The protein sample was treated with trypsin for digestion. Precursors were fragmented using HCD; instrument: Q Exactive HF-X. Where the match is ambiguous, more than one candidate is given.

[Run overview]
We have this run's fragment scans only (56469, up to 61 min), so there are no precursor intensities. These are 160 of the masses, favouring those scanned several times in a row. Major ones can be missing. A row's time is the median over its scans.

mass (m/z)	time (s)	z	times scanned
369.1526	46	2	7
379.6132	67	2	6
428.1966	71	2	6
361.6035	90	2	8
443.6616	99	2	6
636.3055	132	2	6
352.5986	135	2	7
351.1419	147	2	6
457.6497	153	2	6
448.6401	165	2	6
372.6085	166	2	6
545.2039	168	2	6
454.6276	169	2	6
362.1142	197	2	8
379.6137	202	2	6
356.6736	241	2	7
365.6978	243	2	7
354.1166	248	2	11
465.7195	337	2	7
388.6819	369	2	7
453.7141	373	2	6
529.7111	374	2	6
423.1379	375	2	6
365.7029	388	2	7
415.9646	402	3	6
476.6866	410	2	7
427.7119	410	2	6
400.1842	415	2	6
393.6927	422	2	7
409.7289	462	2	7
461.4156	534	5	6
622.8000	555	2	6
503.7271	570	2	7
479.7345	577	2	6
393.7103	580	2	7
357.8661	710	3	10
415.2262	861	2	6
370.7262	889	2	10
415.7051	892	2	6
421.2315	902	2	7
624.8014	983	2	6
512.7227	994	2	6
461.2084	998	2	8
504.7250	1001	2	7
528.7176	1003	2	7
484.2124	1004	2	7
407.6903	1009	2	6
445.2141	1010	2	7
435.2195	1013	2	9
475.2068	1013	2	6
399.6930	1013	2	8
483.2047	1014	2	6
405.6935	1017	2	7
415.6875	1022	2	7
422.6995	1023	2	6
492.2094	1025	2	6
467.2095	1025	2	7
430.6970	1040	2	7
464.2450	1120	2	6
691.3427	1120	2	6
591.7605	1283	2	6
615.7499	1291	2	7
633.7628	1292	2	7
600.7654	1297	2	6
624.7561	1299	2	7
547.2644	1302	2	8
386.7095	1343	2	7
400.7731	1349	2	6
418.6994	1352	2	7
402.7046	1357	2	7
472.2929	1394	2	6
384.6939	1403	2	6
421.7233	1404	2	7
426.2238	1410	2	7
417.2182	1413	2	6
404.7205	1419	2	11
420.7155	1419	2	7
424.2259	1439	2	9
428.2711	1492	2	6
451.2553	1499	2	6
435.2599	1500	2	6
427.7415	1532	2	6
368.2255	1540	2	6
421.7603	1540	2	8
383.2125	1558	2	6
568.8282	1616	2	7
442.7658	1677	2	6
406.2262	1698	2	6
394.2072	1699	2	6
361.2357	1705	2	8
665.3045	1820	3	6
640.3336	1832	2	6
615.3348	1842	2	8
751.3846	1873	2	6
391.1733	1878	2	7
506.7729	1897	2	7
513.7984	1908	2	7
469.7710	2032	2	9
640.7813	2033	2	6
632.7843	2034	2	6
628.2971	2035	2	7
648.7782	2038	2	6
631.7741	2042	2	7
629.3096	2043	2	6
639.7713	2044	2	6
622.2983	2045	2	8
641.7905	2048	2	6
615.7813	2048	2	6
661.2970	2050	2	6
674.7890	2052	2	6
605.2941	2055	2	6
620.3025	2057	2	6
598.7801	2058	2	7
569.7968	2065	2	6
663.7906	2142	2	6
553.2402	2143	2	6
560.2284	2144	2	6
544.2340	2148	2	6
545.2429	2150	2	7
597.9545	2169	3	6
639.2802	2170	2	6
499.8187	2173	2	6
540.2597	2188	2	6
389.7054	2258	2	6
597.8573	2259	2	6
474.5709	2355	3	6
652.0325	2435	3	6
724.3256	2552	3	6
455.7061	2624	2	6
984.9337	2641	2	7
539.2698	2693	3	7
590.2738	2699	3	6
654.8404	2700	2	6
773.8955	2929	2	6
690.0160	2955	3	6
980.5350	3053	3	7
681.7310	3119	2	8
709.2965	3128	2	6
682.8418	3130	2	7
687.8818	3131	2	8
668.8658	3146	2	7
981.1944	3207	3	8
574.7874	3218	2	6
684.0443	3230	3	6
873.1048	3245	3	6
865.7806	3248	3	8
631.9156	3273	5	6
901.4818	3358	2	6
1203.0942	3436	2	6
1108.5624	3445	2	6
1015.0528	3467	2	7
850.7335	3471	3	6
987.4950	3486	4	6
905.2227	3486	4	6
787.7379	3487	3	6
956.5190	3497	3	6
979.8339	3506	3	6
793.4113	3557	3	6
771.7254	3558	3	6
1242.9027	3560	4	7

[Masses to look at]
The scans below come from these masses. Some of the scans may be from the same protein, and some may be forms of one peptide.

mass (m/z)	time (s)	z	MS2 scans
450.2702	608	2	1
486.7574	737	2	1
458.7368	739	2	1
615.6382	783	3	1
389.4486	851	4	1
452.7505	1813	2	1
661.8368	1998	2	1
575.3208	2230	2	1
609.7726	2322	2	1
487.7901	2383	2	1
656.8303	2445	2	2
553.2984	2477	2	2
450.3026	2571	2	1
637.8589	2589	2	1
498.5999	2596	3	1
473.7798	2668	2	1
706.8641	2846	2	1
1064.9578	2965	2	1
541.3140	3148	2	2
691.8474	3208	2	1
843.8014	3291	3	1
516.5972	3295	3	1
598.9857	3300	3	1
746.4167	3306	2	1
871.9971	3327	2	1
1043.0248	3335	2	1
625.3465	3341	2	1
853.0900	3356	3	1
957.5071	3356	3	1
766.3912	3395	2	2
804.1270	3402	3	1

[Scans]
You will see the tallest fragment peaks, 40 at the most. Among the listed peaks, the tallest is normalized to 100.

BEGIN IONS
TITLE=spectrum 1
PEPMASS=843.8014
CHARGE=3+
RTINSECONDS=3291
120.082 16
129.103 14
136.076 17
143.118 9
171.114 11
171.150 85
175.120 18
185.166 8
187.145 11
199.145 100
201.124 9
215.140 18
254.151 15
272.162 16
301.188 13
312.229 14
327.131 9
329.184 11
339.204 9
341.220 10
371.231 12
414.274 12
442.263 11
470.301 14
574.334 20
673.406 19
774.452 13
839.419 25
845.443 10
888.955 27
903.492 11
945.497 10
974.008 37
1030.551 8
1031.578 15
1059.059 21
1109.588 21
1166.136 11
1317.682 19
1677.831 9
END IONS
Fragment assignments:
  199.145 b2
  171.150 a2
  974.008 y18 2+
  888.955 y16 2+
  839.419 y15 2+
  1109.588 y21 2+
  1059.059 y20 2+
  574.334 y5
  673.406 y6
  1317.682 y12
  175.120 y1
  215.140 int IT
  272.162 int ITG
  254.151 int ITG-H2O
  312.229 b3
  470.301 b5
  774.452 y7
  371.231 int VITG
  171.114 int GL
  903.492 y8
  187.145 int IT-CO
  329.184 int TGLG
  1166.136 y22 2+
  341.220 int GLGI
  945.497 y17 2+
  1677.831 y15
  201.124 int TV
  143.118 int GL-CO
  1030.551 y19 2+
Proposed sequence: VVITGLGIVSC(cam)LGNDKETVTANLR, 0.99

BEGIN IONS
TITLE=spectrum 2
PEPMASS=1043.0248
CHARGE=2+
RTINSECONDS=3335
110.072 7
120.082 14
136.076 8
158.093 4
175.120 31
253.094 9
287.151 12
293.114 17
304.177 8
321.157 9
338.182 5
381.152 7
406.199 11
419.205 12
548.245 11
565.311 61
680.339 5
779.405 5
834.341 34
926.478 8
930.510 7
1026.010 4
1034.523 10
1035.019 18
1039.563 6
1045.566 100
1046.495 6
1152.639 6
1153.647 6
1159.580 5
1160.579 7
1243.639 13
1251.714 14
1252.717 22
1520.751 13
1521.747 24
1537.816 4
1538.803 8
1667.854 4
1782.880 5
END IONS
Fragment assignments:
  565.311 y4
  834.341 b7
  175.120 y1
  1035.019 precursor-NH3 2+ isotope
  1251.714 y10
  120.082 Imm-F
  1520.751 b13
  287.151 b2-NH3
  419.205 b3
  548.245 b4
  1034.523 precursor-NH3 2+
  321.157 y2-NH3
  136.076 Imm-Y
  304.177 b2
  926.478 y7
  1160.579 b10 isotope
  1153.647 y9 isotope
  1152.639 y9
  1039.563 y8
  1046.495 b9
  779.405 y6
  1159.580 b10
  338.182 y2
  680.339 y5
  1537.816 y13
  158.093 y1-NH3
Proposed sequence: FRDEGNDVLLFVDNIYR, 0.99

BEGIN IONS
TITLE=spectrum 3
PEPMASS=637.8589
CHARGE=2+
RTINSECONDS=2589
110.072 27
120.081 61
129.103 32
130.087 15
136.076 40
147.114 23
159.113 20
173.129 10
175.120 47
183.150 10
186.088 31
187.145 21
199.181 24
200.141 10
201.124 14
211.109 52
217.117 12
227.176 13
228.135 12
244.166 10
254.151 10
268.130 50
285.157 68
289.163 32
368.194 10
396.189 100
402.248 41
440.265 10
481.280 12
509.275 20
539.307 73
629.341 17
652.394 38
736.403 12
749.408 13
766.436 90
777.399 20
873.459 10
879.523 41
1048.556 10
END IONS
Fragment assignments:
  396.189 b4
  766.436 y6
  539.307 y4
  285.157 b3
  211.109 b2-NH3
  268.130 b3-NH3
  175.120 y1
  402.248 y3
  879.523 y7
  652.394 y5
  289.163 y2
  110.072 Imm-H
  509.275 b5
  629.341 precursor-NH3 2+
  749.408 y6-NH3
  481.280 a5
  736.403 b7
  228.135 b2
  873.459 b8
  200.141 a2
  440.265 y7 2+
  368.194 a4
Proposed sequence: LNGQ(-nh3)INLHLNR, 0.35 or LN(-nh3)GQINLHLNR, 0.35

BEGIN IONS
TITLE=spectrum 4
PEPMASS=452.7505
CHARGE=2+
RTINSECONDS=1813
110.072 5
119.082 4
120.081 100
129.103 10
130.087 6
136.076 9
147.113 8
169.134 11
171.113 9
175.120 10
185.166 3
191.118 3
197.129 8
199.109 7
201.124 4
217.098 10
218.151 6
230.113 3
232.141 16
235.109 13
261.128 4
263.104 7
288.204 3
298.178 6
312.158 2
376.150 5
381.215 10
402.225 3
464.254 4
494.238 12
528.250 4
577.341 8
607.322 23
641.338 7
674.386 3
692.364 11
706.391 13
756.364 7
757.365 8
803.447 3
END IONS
Fragment assignments:
  120.081 Imm-F
  607.322 y5
  232.141 y2
  235.109 int FD-CO
  706.391 y6
  494.238 y4
  169.134 int PV-CO
  175.120 y1
  171.113 a2
  197.129 int PV
  263.104 int FD
  199.109 b2
  298.178 b3
  803.447 y7
  402.225 y7 2+
Proposed sequence: TPVIFDGR, 0.99

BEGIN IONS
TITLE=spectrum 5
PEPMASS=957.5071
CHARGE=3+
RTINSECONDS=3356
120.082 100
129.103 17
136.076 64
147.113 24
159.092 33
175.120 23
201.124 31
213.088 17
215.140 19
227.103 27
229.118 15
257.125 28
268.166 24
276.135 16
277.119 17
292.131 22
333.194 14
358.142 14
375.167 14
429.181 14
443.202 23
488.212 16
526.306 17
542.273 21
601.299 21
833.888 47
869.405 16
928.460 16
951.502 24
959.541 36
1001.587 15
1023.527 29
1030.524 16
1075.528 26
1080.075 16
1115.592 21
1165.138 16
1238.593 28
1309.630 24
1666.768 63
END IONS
Fragment assignments:
  120.082 Imm-F
  159.092 Imm-W
  1023.527 y20 2+
  257.125 b3
  951.502 y18 2+
  443.202 b4
  175.120 y1
  1115.592 y22 2+
  542.273 b5
  1165.138 y23 2+
  1080.075 y21 2+
  1001.587 y10
Proposed sequence: AGQWVVAIGSPFGFDHTVTQGIVSAIGR, 0.90

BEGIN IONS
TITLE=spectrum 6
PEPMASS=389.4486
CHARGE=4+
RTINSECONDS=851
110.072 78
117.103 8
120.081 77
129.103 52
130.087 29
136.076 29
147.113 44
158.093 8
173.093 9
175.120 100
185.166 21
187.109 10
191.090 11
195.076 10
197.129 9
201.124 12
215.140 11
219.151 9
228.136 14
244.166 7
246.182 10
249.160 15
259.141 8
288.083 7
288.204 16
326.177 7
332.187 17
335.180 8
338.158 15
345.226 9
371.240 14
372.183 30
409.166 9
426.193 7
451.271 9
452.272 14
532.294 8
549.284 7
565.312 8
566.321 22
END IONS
Fragment assignments:
  110.072 Imm-H
  120.081 Imm-F
  129.103 y1-H2O
  147.113 y1
  130.087 y1-NH3
  409.166 b3-NH3
  335.180 y5 2+
  532.294 y4
  426.193 b3
  326.177 y5-H2O 2+
Proposed sequence: KC(cam)HFVDVHHTFK, 0.90

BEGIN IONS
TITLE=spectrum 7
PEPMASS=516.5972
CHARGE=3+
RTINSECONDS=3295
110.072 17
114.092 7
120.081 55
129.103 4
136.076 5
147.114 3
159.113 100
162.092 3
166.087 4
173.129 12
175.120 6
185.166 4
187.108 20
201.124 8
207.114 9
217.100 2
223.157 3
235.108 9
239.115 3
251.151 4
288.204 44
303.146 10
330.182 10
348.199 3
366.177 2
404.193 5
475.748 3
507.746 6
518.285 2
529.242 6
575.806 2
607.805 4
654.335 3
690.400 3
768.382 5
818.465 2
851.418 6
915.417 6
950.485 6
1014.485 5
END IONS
Fragment assignments:
  159.113 a2
  120.081 Imm-F
  187.108 b2
  110.072 Imm-H
  173.129 int SI-CO
  303.146 y2
  207.114 int FS-CO
  235.108 int FS
  201.124 int SI
  950.485 y8-CH4SO
  507.746 y8 2+
  915.417 y7
  851.418 y7-CH4SO
  404.193 y3
  1014.485 y8
  768.382 y6
  166.087 y1
  251.151 int HL
  607.805 y10 2+
  223.157 int HL-CO
  654.335 y5
  239.115 int TH
  475.748 y8-CH4SO 2+
  575.806 y10-CH4SO 2+
Proposed sequence: SVFSIVM(ox)NHLTHF, 0.99

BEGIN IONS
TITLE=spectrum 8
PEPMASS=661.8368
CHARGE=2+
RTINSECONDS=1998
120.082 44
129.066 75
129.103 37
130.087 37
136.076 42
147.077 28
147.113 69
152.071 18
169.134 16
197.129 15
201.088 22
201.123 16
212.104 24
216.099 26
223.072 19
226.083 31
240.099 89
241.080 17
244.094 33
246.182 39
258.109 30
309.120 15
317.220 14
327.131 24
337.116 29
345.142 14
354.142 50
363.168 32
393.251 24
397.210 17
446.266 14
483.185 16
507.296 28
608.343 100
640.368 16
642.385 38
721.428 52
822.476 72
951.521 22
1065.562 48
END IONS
Fragment assignments:
  608.343 y5
  240.099 b2-H2O
  822.476 y7
  147.113 y1
  721.428 y6
  354.142 b3-H2O
  1065.562 y9
  120.082 Imm-F
  246.182 y2
  130.087 y1-NH3
  129.103 y1-H2O
  244.094 int NE
  363.168 int TNF
  226.083 int NE-H2O
  258.109 b2
  507.296 y4
  216.099 int TN
  327.131 int NET-H2O
  393.251 y3
  951.521 y8
  241.080 b2-NH3
  483.185 b4-H2O
  345.142 int NET
Proposed sequence: EQNETITNFVK, 0.99

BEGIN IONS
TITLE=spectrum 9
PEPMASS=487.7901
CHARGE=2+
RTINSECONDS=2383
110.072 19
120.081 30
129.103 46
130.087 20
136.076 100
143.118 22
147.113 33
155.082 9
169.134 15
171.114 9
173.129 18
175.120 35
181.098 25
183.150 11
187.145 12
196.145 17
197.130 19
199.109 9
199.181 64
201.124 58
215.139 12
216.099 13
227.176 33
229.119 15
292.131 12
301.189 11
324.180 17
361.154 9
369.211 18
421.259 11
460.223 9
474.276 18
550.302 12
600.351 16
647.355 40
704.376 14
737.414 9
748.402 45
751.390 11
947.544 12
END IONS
Fragment assignments:
  199.181 a2
  748.402 y6
  647.355 y5
  175.120 y1
  227.176 b2
  120.081 Imm-F
  324.180 y5 2+
  550.302 y4
  421.259 y3
Proposed sequence: IITPEFVR, 0.99

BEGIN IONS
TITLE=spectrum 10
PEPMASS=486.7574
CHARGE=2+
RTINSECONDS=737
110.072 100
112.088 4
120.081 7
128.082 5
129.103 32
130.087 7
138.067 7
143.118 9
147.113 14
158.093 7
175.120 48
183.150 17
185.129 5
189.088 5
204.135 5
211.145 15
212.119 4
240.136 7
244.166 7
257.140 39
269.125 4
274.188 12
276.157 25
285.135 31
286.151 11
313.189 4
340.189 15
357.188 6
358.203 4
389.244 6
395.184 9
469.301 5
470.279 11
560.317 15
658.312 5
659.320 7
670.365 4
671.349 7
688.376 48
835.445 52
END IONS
Fragment assignments:
  110.072 Imm-H
  835.445 y7
  688.376 y6
  175.120 y1
  257.140 a2
  285.135 b2
  560.317 y5
  274.188 y2
  395.184 b3-H2O
  158.093 y1-NH3
  671.349 y6-NH3
  120.081 Imm-F
  112.088 Imm-R-NH3
  670.365 y6-H2O
Proposed sequence: HFQANTVR, 0.99

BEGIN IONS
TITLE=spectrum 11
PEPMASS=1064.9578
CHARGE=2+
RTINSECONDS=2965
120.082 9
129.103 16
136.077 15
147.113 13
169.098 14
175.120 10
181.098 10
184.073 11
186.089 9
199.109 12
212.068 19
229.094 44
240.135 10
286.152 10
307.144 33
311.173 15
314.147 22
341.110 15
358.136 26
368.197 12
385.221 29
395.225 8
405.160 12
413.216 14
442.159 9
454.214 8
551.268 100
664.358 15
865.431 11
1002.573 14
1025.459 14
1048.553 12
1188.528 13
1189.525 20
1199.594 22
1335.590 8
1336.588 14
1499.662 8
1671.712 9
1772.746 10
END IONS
Fragment assignments:
  551.268 y4
  229.094 b2
  307.144 y2
  358.136 b3
  212.068 b2-NH3
  129.103 y1-H2O
  341.110 b3-NH3
  136.077 Imm-Y
  664.358 y5
  1025.459 y8
  1188.528 y9
  147.113 y1
  405.160 int PFC(cam)
  865.431 y7
  442.159 b4-NH3
  120.082 Imm-F
  454.214 y3
  1335.590 y10
Proposed sequence: NNETGDYFYC(cam)SNLPFC(cam)K, 0.90

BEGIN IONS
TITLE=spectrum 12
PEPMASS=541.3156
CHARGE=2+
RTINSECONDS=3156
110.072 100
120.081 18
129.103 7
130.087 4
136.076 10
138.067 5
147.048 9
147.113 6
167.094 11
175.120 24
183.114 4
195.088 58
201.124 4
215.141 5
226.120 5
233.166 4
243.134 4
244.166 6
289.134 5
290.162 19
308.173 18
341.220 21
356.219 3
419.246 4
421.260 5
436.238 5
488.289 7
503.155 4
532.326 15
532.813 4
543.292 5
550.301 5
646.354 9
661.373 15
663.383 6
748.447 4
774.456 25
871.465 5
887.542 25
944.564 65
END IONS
Fragment assignments:
  110.072 Imm-H
  944.564 y8
  195.088 b2
  774.456 y6
  887.542 y7
  175.120 y1
  290.162 b3-H2O
  308.173 b3
  532.326 y4
  661.373 y5
  167.094 a2
  663.383 b6
  289.134 y2-NH3
  550.301 b5
  421.260 b4
  215.141 int LE-CO
  419.246 y3
  243.134 int LE
  356.219 int LLE
Proposed sequence: HGLLEILMR, 0.99

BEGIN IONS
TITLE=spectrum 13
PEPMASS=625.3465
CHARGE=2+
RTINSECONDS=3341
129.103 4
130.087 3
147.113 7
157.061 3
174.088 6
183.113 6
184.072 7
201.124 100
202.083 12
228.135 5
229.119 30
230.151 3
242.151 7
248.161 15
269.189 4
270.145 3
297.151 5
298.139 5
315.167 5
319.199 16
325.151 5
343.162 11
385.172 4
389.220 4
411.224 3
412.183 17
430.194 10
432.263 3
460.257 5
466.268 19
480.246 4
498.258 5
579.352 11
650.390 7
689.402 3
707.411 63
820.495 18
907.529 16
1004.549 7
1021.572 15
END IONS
Fragment assignments:
  201.124 a2
  707.411 y7
  229.119 b2
  466.268 y4
  820.495 y8
  412.183 b4-H2O
  319.199 y3
  907.529 y9
  1021.572 y10
  248.161 y2
  202.083 int NS
  343.162 b3
  579.352 y5
  430.194 b4
  184.072 int NS-H2O
  242.151 int LGA
  147.113 y1
  650.390 y6
  1004.549 y10-NH3
  174.088 int NS-CO
  228.135 int LN
  325.151 b3-H2O
  315.167 a3
  129.103 y1-H2O
  389.220 int GALF
  689.402 y7-H2O
  130.087 y1-NH3
  230.151 y2-H2O
Proposed sequence: DLNSLGALFATK, 0.99

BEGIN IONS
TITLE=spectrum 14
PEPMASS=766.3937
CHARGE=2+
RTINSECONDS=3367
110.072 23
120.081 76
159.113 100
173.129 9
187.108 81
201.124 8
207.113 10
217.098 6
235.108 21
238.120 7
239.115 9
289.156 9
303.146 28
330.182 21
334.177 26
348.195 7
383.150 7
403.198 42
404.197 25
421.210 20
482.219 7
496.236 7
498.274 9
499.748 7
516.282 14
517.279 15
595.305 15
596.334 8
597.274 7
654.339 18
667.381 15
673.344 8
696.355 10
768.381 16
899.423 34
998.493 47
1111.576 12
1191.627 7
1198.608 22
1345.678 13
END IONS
Against scan 7, the neutral mass is about 16.00 Da lighter. Recurring here: scan 7's b2, y2, y3, y5 and y6. Moved by the same mass, divided by the ion's charge: that scan's y7 to 899.423, y8 to 998.493, y8 2+ to 499.748.
Fragment assignments:
  159.113 a2
  187.108 b2
  120.081 Imm-F
  998.493 y8
  403.198 b4-H2O
  899.423 y7
  303.146 y2
  334.177 b3
  404.197 y3
  110.072 Imm-H
  1198.608 y10
  330.182 int FSI-H2O
  235.108 int FS
  421.210 b4
  654.339 y5
  768.381 y6
  517.279 y4
  516.282 b5-H2O
  1345.678 y11
  1111.576 y9
  207.113 int FS-CO
  239.115 int TH
  173.129 int SI-CO
  201.124 int SI
  673.344 y11 2+
  383.150 int MNH
  348.195 int FSI
  499.748 y8 2+
  482.219 int VMNH
  496.236 int MNHL
  217.098 int FS-H2O
Proposed sequence: SVFSIVMNHLTHF, 0.99

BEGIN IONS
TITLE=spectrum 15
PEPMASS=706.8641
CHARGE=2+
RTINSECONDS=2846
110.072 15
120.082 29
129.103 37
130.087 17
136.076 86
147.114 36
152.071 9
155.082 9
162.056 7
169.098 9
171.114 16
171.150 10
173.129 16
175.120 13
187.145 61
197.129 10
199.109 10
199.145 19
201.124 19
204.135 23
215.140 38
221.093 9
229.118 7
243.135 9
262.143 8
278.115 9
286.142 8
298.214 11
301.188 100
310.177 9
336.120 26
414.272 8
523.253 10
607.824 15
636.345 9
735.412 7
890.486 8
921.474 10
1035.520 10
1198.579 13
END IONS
Fragment assignments:
  136.076 Imm-Y
  187.145 a2
  215.140 b2
  129.103 y1-H2O
  147.114 y1
  120.082 Imm-F
  130.087 y1-NH3
  1198.579 y10
  921.474 y8
  523.253 y4
  197.129 b2-H2O
  1035.520 y9
  636.345 y5
  278.115 int YN
  286.142 int ADV
  262.143 y2
  735.412 y6
Proposed sequence: TLYNADVLNFDK, 0.99

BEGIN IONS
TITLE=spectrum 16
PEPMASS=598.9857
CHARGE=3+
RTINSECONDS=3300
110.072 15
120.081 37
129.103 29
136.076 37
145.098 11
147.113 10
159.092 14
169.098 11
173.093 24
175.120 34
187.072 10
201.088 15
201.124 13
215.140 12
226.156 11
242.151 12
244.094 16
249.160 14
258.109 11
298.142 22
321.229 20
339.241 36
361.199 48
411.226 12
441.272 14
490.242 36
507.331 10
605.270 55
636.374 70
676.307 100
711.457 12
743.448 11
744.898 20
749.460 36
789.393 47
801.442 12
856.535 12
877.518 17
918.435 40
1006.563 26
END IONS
Fragment assignments:
  676.307 y5
  636.374 b6
  605.270 y4
  361.199 y2
  789.393 y6
  918.435 y7
  339.241 b3
  749.460 b7
  490.242 y3
  175.120 y1
  1006.563 b9
  173.093 int AE-CO
  298.142 int PAE
  321.229 b3-H2O
  877.518 b8
  201.088 int AE
  159.092 Imm-W
  411.226 int IPAE
  242.151 int LQ
  169.098 int PA
  226.156 b2
  258.109 int QE
  507.331 b5
  187.072 int AD
Proposed sequence: KPIPAELQELADEWR, 0.99

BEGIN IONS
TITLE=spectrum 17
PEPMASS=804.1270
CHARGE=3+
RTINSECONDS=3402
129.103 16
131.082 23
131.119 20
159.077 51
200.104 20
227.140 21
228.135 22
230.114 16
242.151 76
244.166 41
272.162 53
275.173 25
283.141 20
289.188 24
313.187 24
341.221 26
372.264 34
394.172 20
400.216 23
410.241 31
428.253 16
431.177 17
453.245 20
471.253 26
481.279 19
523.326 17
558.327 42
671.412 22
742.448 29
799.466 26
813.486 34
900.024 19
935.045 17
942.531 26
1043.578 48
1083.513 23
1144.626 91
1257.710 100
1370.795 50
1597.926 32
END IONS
Fragment assignments:
  1257.710 y12
  1144.626 y11
  242.151 int LQ
  272.162 b3
  159.077 b2
  1370.795 y13
  1043.578 y10
  558.327 y5
  244.166 y2
  372.264 y3
  813.486 y8
  1597.926 y16
  742.448 y7
  341.221 int IGGL
  799.466 y16 2+
  942.531 y9
  313.187 int ALQ
  131.082 a2
  228.135 int IGG
  671.412 y6
  227.140 y2-NH3
  200.104 int QA
  453.245 b5-H2O
  935.045 y19 2+
  129.103 y1-H2O
  428.253 int IADK
  230.114 int AAS
Proposed sequence: SALQAAASIGGLILTTEAAIADKPK, 0.99

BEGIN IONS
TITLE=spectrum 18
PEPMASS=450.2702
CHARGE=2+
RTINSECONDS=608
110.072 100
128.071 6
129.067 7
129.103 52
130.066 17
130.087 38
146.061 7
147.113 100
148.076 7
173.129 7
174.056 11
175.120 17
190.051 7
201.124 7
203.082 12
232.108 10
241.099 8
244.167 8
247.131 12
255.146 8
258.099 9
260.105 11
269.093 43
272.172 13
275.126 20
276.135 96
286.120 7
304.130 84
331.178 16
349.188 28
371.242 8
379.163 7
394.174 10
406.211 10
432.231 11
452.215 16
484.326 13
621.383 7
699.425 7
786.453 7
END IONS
Fragment assignments:
  147.113 y1
  129.103 y1-H2O
  130.087 y1-NH3
  244.167 y2
  786.453 y8
  173.129 a2
  699.425 y7
  201.124 b2
Proposed sequence: LSAAQGKPK, 0.95

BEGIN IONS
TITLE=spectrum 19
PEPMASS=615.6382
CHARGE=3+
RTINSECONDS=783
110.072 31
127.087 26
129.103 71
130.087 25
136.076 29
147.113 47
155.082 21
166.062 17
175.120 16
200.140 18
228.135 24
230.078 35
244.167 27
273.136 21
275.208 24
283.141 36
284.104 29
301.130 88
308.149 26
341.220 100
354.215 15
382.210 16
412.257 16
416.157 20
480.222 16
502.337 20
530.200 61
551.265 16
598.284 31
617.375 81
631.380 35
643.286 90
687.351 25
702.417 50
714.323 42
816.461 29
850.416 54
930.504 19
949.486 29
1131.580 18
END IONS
Fragment assignments:
  643.286 b5
  301.130 b2
  129.103 y1-H2O
  530.200 b4
  702.417 y6
  147.113 y1
  714.323 b6
  631.380 y5
  230.078 int DN
  110.072 Imm-H
  136.076 Imm-Y
  816.461 y7
  130.087 y1-NH3
  275.208 y2
  228.135 int NI
  273.136 a2
  502.337 y4
  416.157 b3
  930.504 y8
  200.140 int NI-CO
  1131.580 y10
  480.222 int HDNI
Proposed sequence: YHDNIASNNNAENLKK, 0.99

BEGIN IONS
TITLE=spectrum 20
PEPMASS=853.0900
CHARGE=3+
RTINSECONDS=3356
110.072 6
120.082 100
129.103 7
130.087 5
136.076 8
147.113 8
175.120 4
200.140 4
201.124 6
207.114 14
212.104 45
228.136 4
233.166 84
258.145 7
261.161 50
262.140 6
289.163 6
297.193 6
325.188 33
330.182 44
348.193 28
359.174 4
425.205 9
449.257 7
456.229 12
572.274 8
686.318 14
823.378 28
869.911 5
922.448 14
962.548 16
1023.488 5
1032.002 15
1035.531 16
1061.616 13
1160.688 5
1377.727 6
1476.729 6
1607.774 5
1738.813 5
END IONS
Fragment assignments:
  120.082 Imm-F
  233.166 a2
  261.161 b2
  212.104 int PN
  330.182 b3-H2O
  325.188 int PNI
  348.193 b3
  823.378 y6
  1035.531 y8
  1032.002 y17 2+
  686.318 y5
  922.448 y7
  456.229 int PNIM
  425.205 y3
  147.113 y1
  572.274 y4
  136.076 Imm-Y
  129.103 y1-H2O
  262.140 y2
  1476.729 y12
  201.124 int LS
  110.072 Imm-H
  1607.774 y13
  869.911 y14 2+
  1023.488 y17-NH3 2+
  1738.813 y14
  130.087 y1-NH3
  359.174 int FPN
  200.140 int NI-CO
  228.136 int NI
Proposed sequence: FLSFPNIMMNNNVLVHNFYDK, 0.99

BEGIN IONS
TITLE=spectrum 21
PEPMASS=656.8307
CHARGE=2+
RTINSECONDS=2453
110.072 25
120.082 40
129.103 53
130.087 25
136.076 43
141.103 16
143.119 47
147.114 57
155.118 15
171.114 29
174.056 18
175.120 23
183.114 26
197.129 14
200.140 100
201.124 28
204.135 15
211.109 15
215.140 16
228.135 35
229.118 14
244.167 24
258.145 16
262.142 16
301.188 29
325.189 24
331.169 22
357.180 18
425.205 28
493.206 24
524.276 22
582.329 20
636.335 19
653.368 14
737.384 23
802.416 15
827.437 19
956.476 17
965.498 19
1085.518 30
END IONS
Fragment assignments:
  200.140 a2
  147.114 y1
  129.103 y1-H2O
  136.076 Imm-Y
  120.082 Imm-F
  228.135 b2
  1085.518 y9
  425.205 y3
  130.087 y1-NH3
  524.276 y4
  827.437 y7
  357.180 b3
  956.476 y8
  262.142 y2
  211.109 b2-NH3
Proposed sequence: NLEEGFVVYDK, 0.99

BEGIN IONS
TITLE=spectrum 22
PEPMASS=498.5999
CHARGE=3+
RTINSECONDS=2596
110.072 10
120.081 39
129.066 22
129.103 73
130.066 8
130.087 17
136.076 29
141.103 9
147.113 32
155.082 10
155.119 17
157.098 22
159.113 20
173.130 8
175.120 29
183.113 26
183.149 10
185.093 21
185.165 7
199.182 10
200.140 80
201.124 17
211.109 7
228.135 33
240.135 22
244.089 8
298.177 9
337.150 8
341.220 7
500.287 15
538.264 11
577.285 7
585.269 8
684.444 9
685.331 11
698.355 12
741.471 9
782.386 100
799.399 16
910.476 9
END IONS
Fragment assignments:
  782.386 y6
  200.140 a2
  120.081 Imm-F
  228.135 b2
  175.120 y1
  538.264 y4
  685.331 y5
  910.476 y7
  341.220 b3
  211.109 b2-NH3
  577.285 y9 2+
Proposed sequence: NLLNEKPFSFER, 0.99

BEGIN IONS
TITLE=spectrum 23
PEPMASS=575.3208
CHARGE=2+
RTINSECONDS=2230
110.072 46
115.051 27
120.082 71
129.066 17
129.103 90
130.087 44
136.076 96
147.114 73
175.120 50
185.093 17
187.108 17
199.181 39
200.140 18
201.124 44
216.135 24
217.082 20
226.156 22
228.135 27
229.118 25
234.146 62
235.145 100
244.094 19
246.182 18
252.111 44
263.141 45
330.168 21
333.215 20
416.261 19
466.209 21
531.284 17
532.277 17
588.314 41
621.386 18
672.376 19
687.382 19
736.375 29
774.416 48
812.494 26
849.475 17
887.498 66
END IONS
Fragment assignments:
  235.145 a2
  136.076 Imm-Y
  887.498 y9
  175.120 y1
  774.416 y8
  263.141 b2
  588.314 y6
  416.261 y4
  687.382 y7
  244.094 int GDA
Proposed sequence: YVLSVGDAVAR, 0.99

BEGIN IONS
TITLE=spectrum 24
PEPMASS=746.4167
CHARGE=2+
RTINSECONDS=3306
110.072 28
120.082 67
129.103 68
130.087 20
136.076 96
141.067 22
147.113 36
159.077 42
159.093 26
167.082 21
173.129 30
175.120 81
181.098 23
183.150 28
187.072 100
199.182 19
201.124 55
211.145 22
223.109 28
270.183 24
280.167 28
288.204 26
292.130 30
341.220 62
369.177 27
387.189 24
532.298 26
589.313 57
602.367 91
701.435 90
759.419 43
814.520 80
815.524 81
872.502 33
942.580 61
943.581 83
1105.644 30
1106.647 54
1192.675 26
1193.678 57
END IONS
Fragment assignments:
  187.072 b2
  136.076 Imm-Y
  602.367 y5
  701.435 y6
  175.120 y1
  815.524 y7 isotope
  814.520 y7
  341.220 int QLV
  942.580 y8
  201.124 int LS
  159.077 a2
  1105.644 y9
  292.130 int YQ
  173.129 int LS-CO
  369.177 b4-H2O
  288.204 y2
  1192.675 y10
  387.189 b4
Proposed sequence: GELSYQLVSNIIR, 0.99

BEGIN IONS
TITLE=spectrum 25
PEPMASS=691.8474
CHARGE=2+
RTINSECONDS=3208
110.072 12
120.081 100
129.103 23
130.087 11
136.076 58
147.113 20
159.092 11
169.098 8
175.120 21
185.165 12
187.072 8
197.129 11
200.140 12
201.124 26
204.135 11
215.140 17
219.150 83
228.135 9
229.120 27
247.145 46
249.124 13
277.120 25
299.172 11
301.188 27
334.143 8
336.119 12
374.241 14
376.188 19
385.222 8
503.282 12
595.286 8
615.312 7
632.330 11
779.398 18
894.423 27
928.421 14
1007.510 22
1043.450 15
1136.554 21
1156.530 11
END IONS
Fragment assignments:
  120.081 Imm-F
  219.150 a2
  247.145 b2
  894.423 y7
  229.120 int LD
  201.124 int LD-CO
  277.120 int FE
  129.103 y1-H2O
  1007.510 y8
  1136.554 y9
  147.113 y1
  376.188 b3
  779.398 y6
  374.241 y3
  249.124 int FE-CO
  200.140 int NL-CO
  503.282 y4
  632.330 y5
  130.087 y1-NH3
  228.135 int NL
Proposed sequence: VFELDFEENLK, 0.99

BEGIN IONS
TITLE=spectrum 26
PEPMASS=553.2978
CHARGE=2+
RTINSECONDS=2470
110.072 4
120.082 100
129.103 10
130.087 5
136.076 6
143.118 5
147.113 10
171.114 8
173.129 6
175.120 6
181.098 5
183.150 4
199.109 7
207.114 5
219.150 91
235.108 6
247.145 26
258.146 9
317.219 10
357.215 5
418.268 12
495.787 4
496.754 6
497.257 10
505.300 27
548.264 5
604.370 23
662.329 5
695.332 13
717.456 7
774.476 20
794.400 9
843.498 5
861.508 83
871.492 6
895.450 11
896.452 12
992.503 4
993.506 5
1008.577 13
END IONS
Fragment assignments:
  120.082 Imm-F
  695.332 y5
  896.452 y7 isotope
  895.450 y7
  794.400 y6
  175.120 y1
  496.754 y8 2+
  548.264 y4
  992.503 y8
  183.150 a2
Proposed sequence: IPTVFNVC(cam)R, 0.99

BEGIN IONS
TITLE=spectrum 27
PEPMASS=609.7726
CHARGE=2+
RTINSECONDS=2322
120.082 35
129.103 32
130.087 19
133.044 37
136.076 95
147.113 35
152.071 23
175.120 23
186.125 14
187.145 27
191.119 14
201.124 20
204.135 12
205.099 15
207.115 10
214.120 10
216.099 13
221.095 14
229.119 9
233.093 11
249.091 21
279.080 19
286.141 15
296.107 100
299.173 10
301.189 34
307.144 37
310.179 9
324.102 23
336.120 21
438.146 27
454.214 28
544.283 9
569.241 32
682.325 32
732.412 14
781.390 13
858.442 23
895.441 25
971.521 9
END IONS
Fragment assignments:
  296.107 a2
  136.076 Imm-Y
  307.144 y2
  133.044 a1
  120.082 Imm-F
  147.113 y1
  129.103 y1-H2O
  682.325 y5
  569.241 y4
  454.214 y3
  438.146 b3
  895.441 y7
  324.102 b2
  201.124 int ID-CO
  130.087 y1-NH3
  186.125 int NV-CO
  781.390 y6
  214.120 int NV
  229.119 int ID
Proposed sequence: C(cam)YNVIDFC(cam)K, 0.99

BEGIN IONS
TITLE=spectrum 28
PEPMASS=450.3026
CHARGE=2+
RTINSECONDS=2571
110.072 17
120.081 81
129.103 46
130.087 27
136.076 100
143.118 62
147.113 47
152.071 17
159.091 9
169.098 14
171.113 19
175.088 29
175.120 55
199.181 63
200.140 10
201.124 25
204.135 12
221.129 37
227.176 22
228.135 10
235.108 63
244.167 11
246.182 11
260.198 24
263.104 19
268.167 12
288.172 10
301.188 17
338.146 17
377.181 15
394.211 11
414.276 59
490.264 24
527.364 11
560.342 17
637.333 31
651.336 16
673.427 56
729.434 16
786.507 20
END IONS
Fragment assignments:
  199.181 a2
  673.427 y6
  147.113 y1
  129.103 y1-H2O
  130.087 y1-NH3
  260.198 y2
  227.176 b2
  786.507 y7
  560.342 y5
Proposed sequence: LLINSVIK, 0.98

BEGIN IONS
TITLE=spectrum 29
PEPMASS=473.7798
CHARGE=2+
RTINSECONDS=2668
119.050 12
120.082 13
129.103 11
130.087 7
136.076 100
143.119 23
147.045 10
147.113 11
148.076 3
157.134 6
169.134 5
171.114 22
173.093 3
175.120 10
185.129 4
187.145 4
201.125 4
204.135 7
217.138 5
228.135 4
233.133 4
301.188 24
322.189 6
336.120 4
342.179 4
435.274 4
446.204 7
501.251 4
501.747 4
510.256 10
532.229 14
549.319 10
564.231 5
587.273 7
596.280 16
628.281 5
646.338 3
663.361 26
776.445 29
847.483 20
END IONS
Fragment assignments:
  776.445 y6
  663.361 y5
  143.119 a2
  171.114 b2
  847.483 y7
  120.082 Imm-F
  549.319 y4
  175.120 y1
  322.189 y2
  435.274 y3
  342.179 int LNN
  646.338 y5-NH3
Proposed sequence: VALNNLFR, 0.99

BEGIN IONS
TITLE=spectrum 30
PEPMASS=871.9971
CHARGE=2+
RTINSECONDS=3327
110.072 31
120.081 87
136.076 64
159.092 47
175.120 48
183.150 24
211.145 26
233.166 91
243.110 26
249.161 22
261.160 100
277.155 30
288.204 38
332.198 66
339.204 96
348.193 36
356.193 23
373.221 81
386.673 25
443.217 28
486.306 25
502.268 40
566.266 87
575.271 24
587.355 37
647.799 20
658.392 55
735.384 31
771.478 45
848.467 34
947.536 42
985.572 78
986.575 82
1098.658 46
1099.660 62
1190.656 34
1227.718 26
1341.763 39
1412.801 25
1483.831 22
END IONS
Fragment assignments:
  261.160 b2
  233.166 a2
  120.081 Imm-F
  986.575 y9 isotope
  373.221 y3
  985.572 y9
  332.198 b3
  1099.660 y10 isotope
  658.392 y6
  175.120 y1
  1098.658 y10
  771.478 y7
  587.355 y5
  211.145 int LP
  243.110 int NQ
  486.306 y4
  183.150 int LP-CO
  356.193 y3-NH3
Proposed sequence: FLAANQIDVLATLPTR, 0.99

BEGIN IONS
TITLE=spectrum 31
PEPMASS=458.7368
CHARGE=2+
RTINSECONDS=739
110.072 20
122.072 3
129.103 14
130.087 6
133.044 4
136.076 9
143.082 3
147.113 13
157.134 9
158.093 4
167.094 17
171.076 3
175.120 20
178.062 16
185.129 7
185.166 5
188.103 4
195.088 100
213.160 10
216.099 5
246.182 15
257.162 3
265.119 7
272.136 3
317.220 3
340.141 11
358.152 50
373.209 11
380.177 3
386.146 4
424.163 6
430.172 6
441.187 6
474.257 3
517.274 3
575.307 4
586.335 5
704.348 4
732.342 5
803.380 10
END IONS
Fragment assignments:
  129.103 y1-H2O
  147.113 y1
  373.209 y3
  803.380 y7
  157.134 a2
  185.129 b2
  130.087 y1-NH3
  732.342 y6
  474.257 y4
Proposed sequence: IAEETPEK, 0.90

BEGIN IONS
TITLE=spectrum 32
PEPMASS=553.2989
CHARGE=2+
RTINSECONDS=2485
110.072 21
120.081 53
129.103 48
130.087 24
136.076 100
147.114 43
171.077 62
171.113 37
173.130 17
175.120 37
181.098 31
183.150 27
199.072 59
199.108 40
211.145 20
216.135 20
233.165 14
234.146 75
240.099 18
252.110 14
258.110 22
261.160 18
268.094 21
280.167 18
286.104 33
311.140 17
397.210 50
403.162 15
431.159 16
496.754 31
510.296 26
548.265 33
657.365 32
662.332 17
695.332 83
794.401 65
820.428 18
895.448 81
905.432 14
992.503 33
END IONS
The same precursor as scan 26 and at about the same time. The peaks in common include that scan's y1, y4, y5, y6, y7, y8 and y8 2+.
Fragment assignments:
  695.332 y5
  895.448 y7
  794.401 y6
  120.081 Imm-F
  175.120 y1
  548.265 y4
  992.503 y8
  496.754 y8 2+
  183.150 a2
  211.145 b2
Proposed sequence: IPTVFNVC(cam)R, 0.99

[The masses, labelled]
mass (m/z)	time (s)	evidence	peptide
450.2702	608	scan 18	LSAAQGKPK
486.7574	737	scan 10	HFQANTVR
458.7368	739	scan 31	IAEETPEK
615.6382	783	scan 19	YHDNIASNNNAENLKK
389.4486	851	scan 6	KC(cam)HFVDVHHTFK
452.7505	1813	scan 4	TPVIFDGR
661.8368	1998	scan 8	EQNETITNFVK
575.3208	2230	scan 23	YVLSVGDAVAR
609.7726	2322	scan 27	C(cam)YNVIDFC(cam)K
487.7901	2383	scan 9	IITPEFVR
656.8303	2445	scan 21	NLEEGFVVYDK
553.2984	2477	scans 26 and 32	IPTVFNVC(cam)R
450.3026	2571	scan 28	LLINSVIK
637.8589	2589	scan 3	LNGQ(-nh3)INLHLNR (only a guess)
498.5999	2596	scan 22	NLLNEKPFSFER
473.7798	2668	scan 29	VALNNLFR
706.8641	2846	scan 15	TLYNADVLNFDK
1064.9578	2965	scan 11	NNETGDYFYC(cam)SNLPFC(cam)K
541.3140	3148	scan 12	HGLLEILMR
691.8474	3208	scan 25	VFELDFEENLK
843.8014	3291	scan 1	VVITGLGIVSC(cam)LGNDKETVTANLR
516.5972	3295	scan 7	SVFSIVM(ox)NHLTHF
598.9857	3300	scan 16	KPIPAELQELADEWR
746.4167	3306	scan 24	GELSYQLVSNIIR
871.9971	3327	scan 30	FLAANQIDVLATLPTR
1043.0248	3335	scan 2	FRDEGNDVLLFVDNIYR
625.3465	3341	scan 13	DLNSLGALFATK
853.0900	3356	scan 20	FLSFPNIMMNNNVLVHNFYDK
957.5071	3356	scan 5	AGQWVVAIGSPFGFDHTVTQGIVSAIGR
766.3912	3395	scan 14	SVFSIVMNHLTHF
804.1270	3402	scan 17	SALQAAASIGGLILTTEAAIADKPK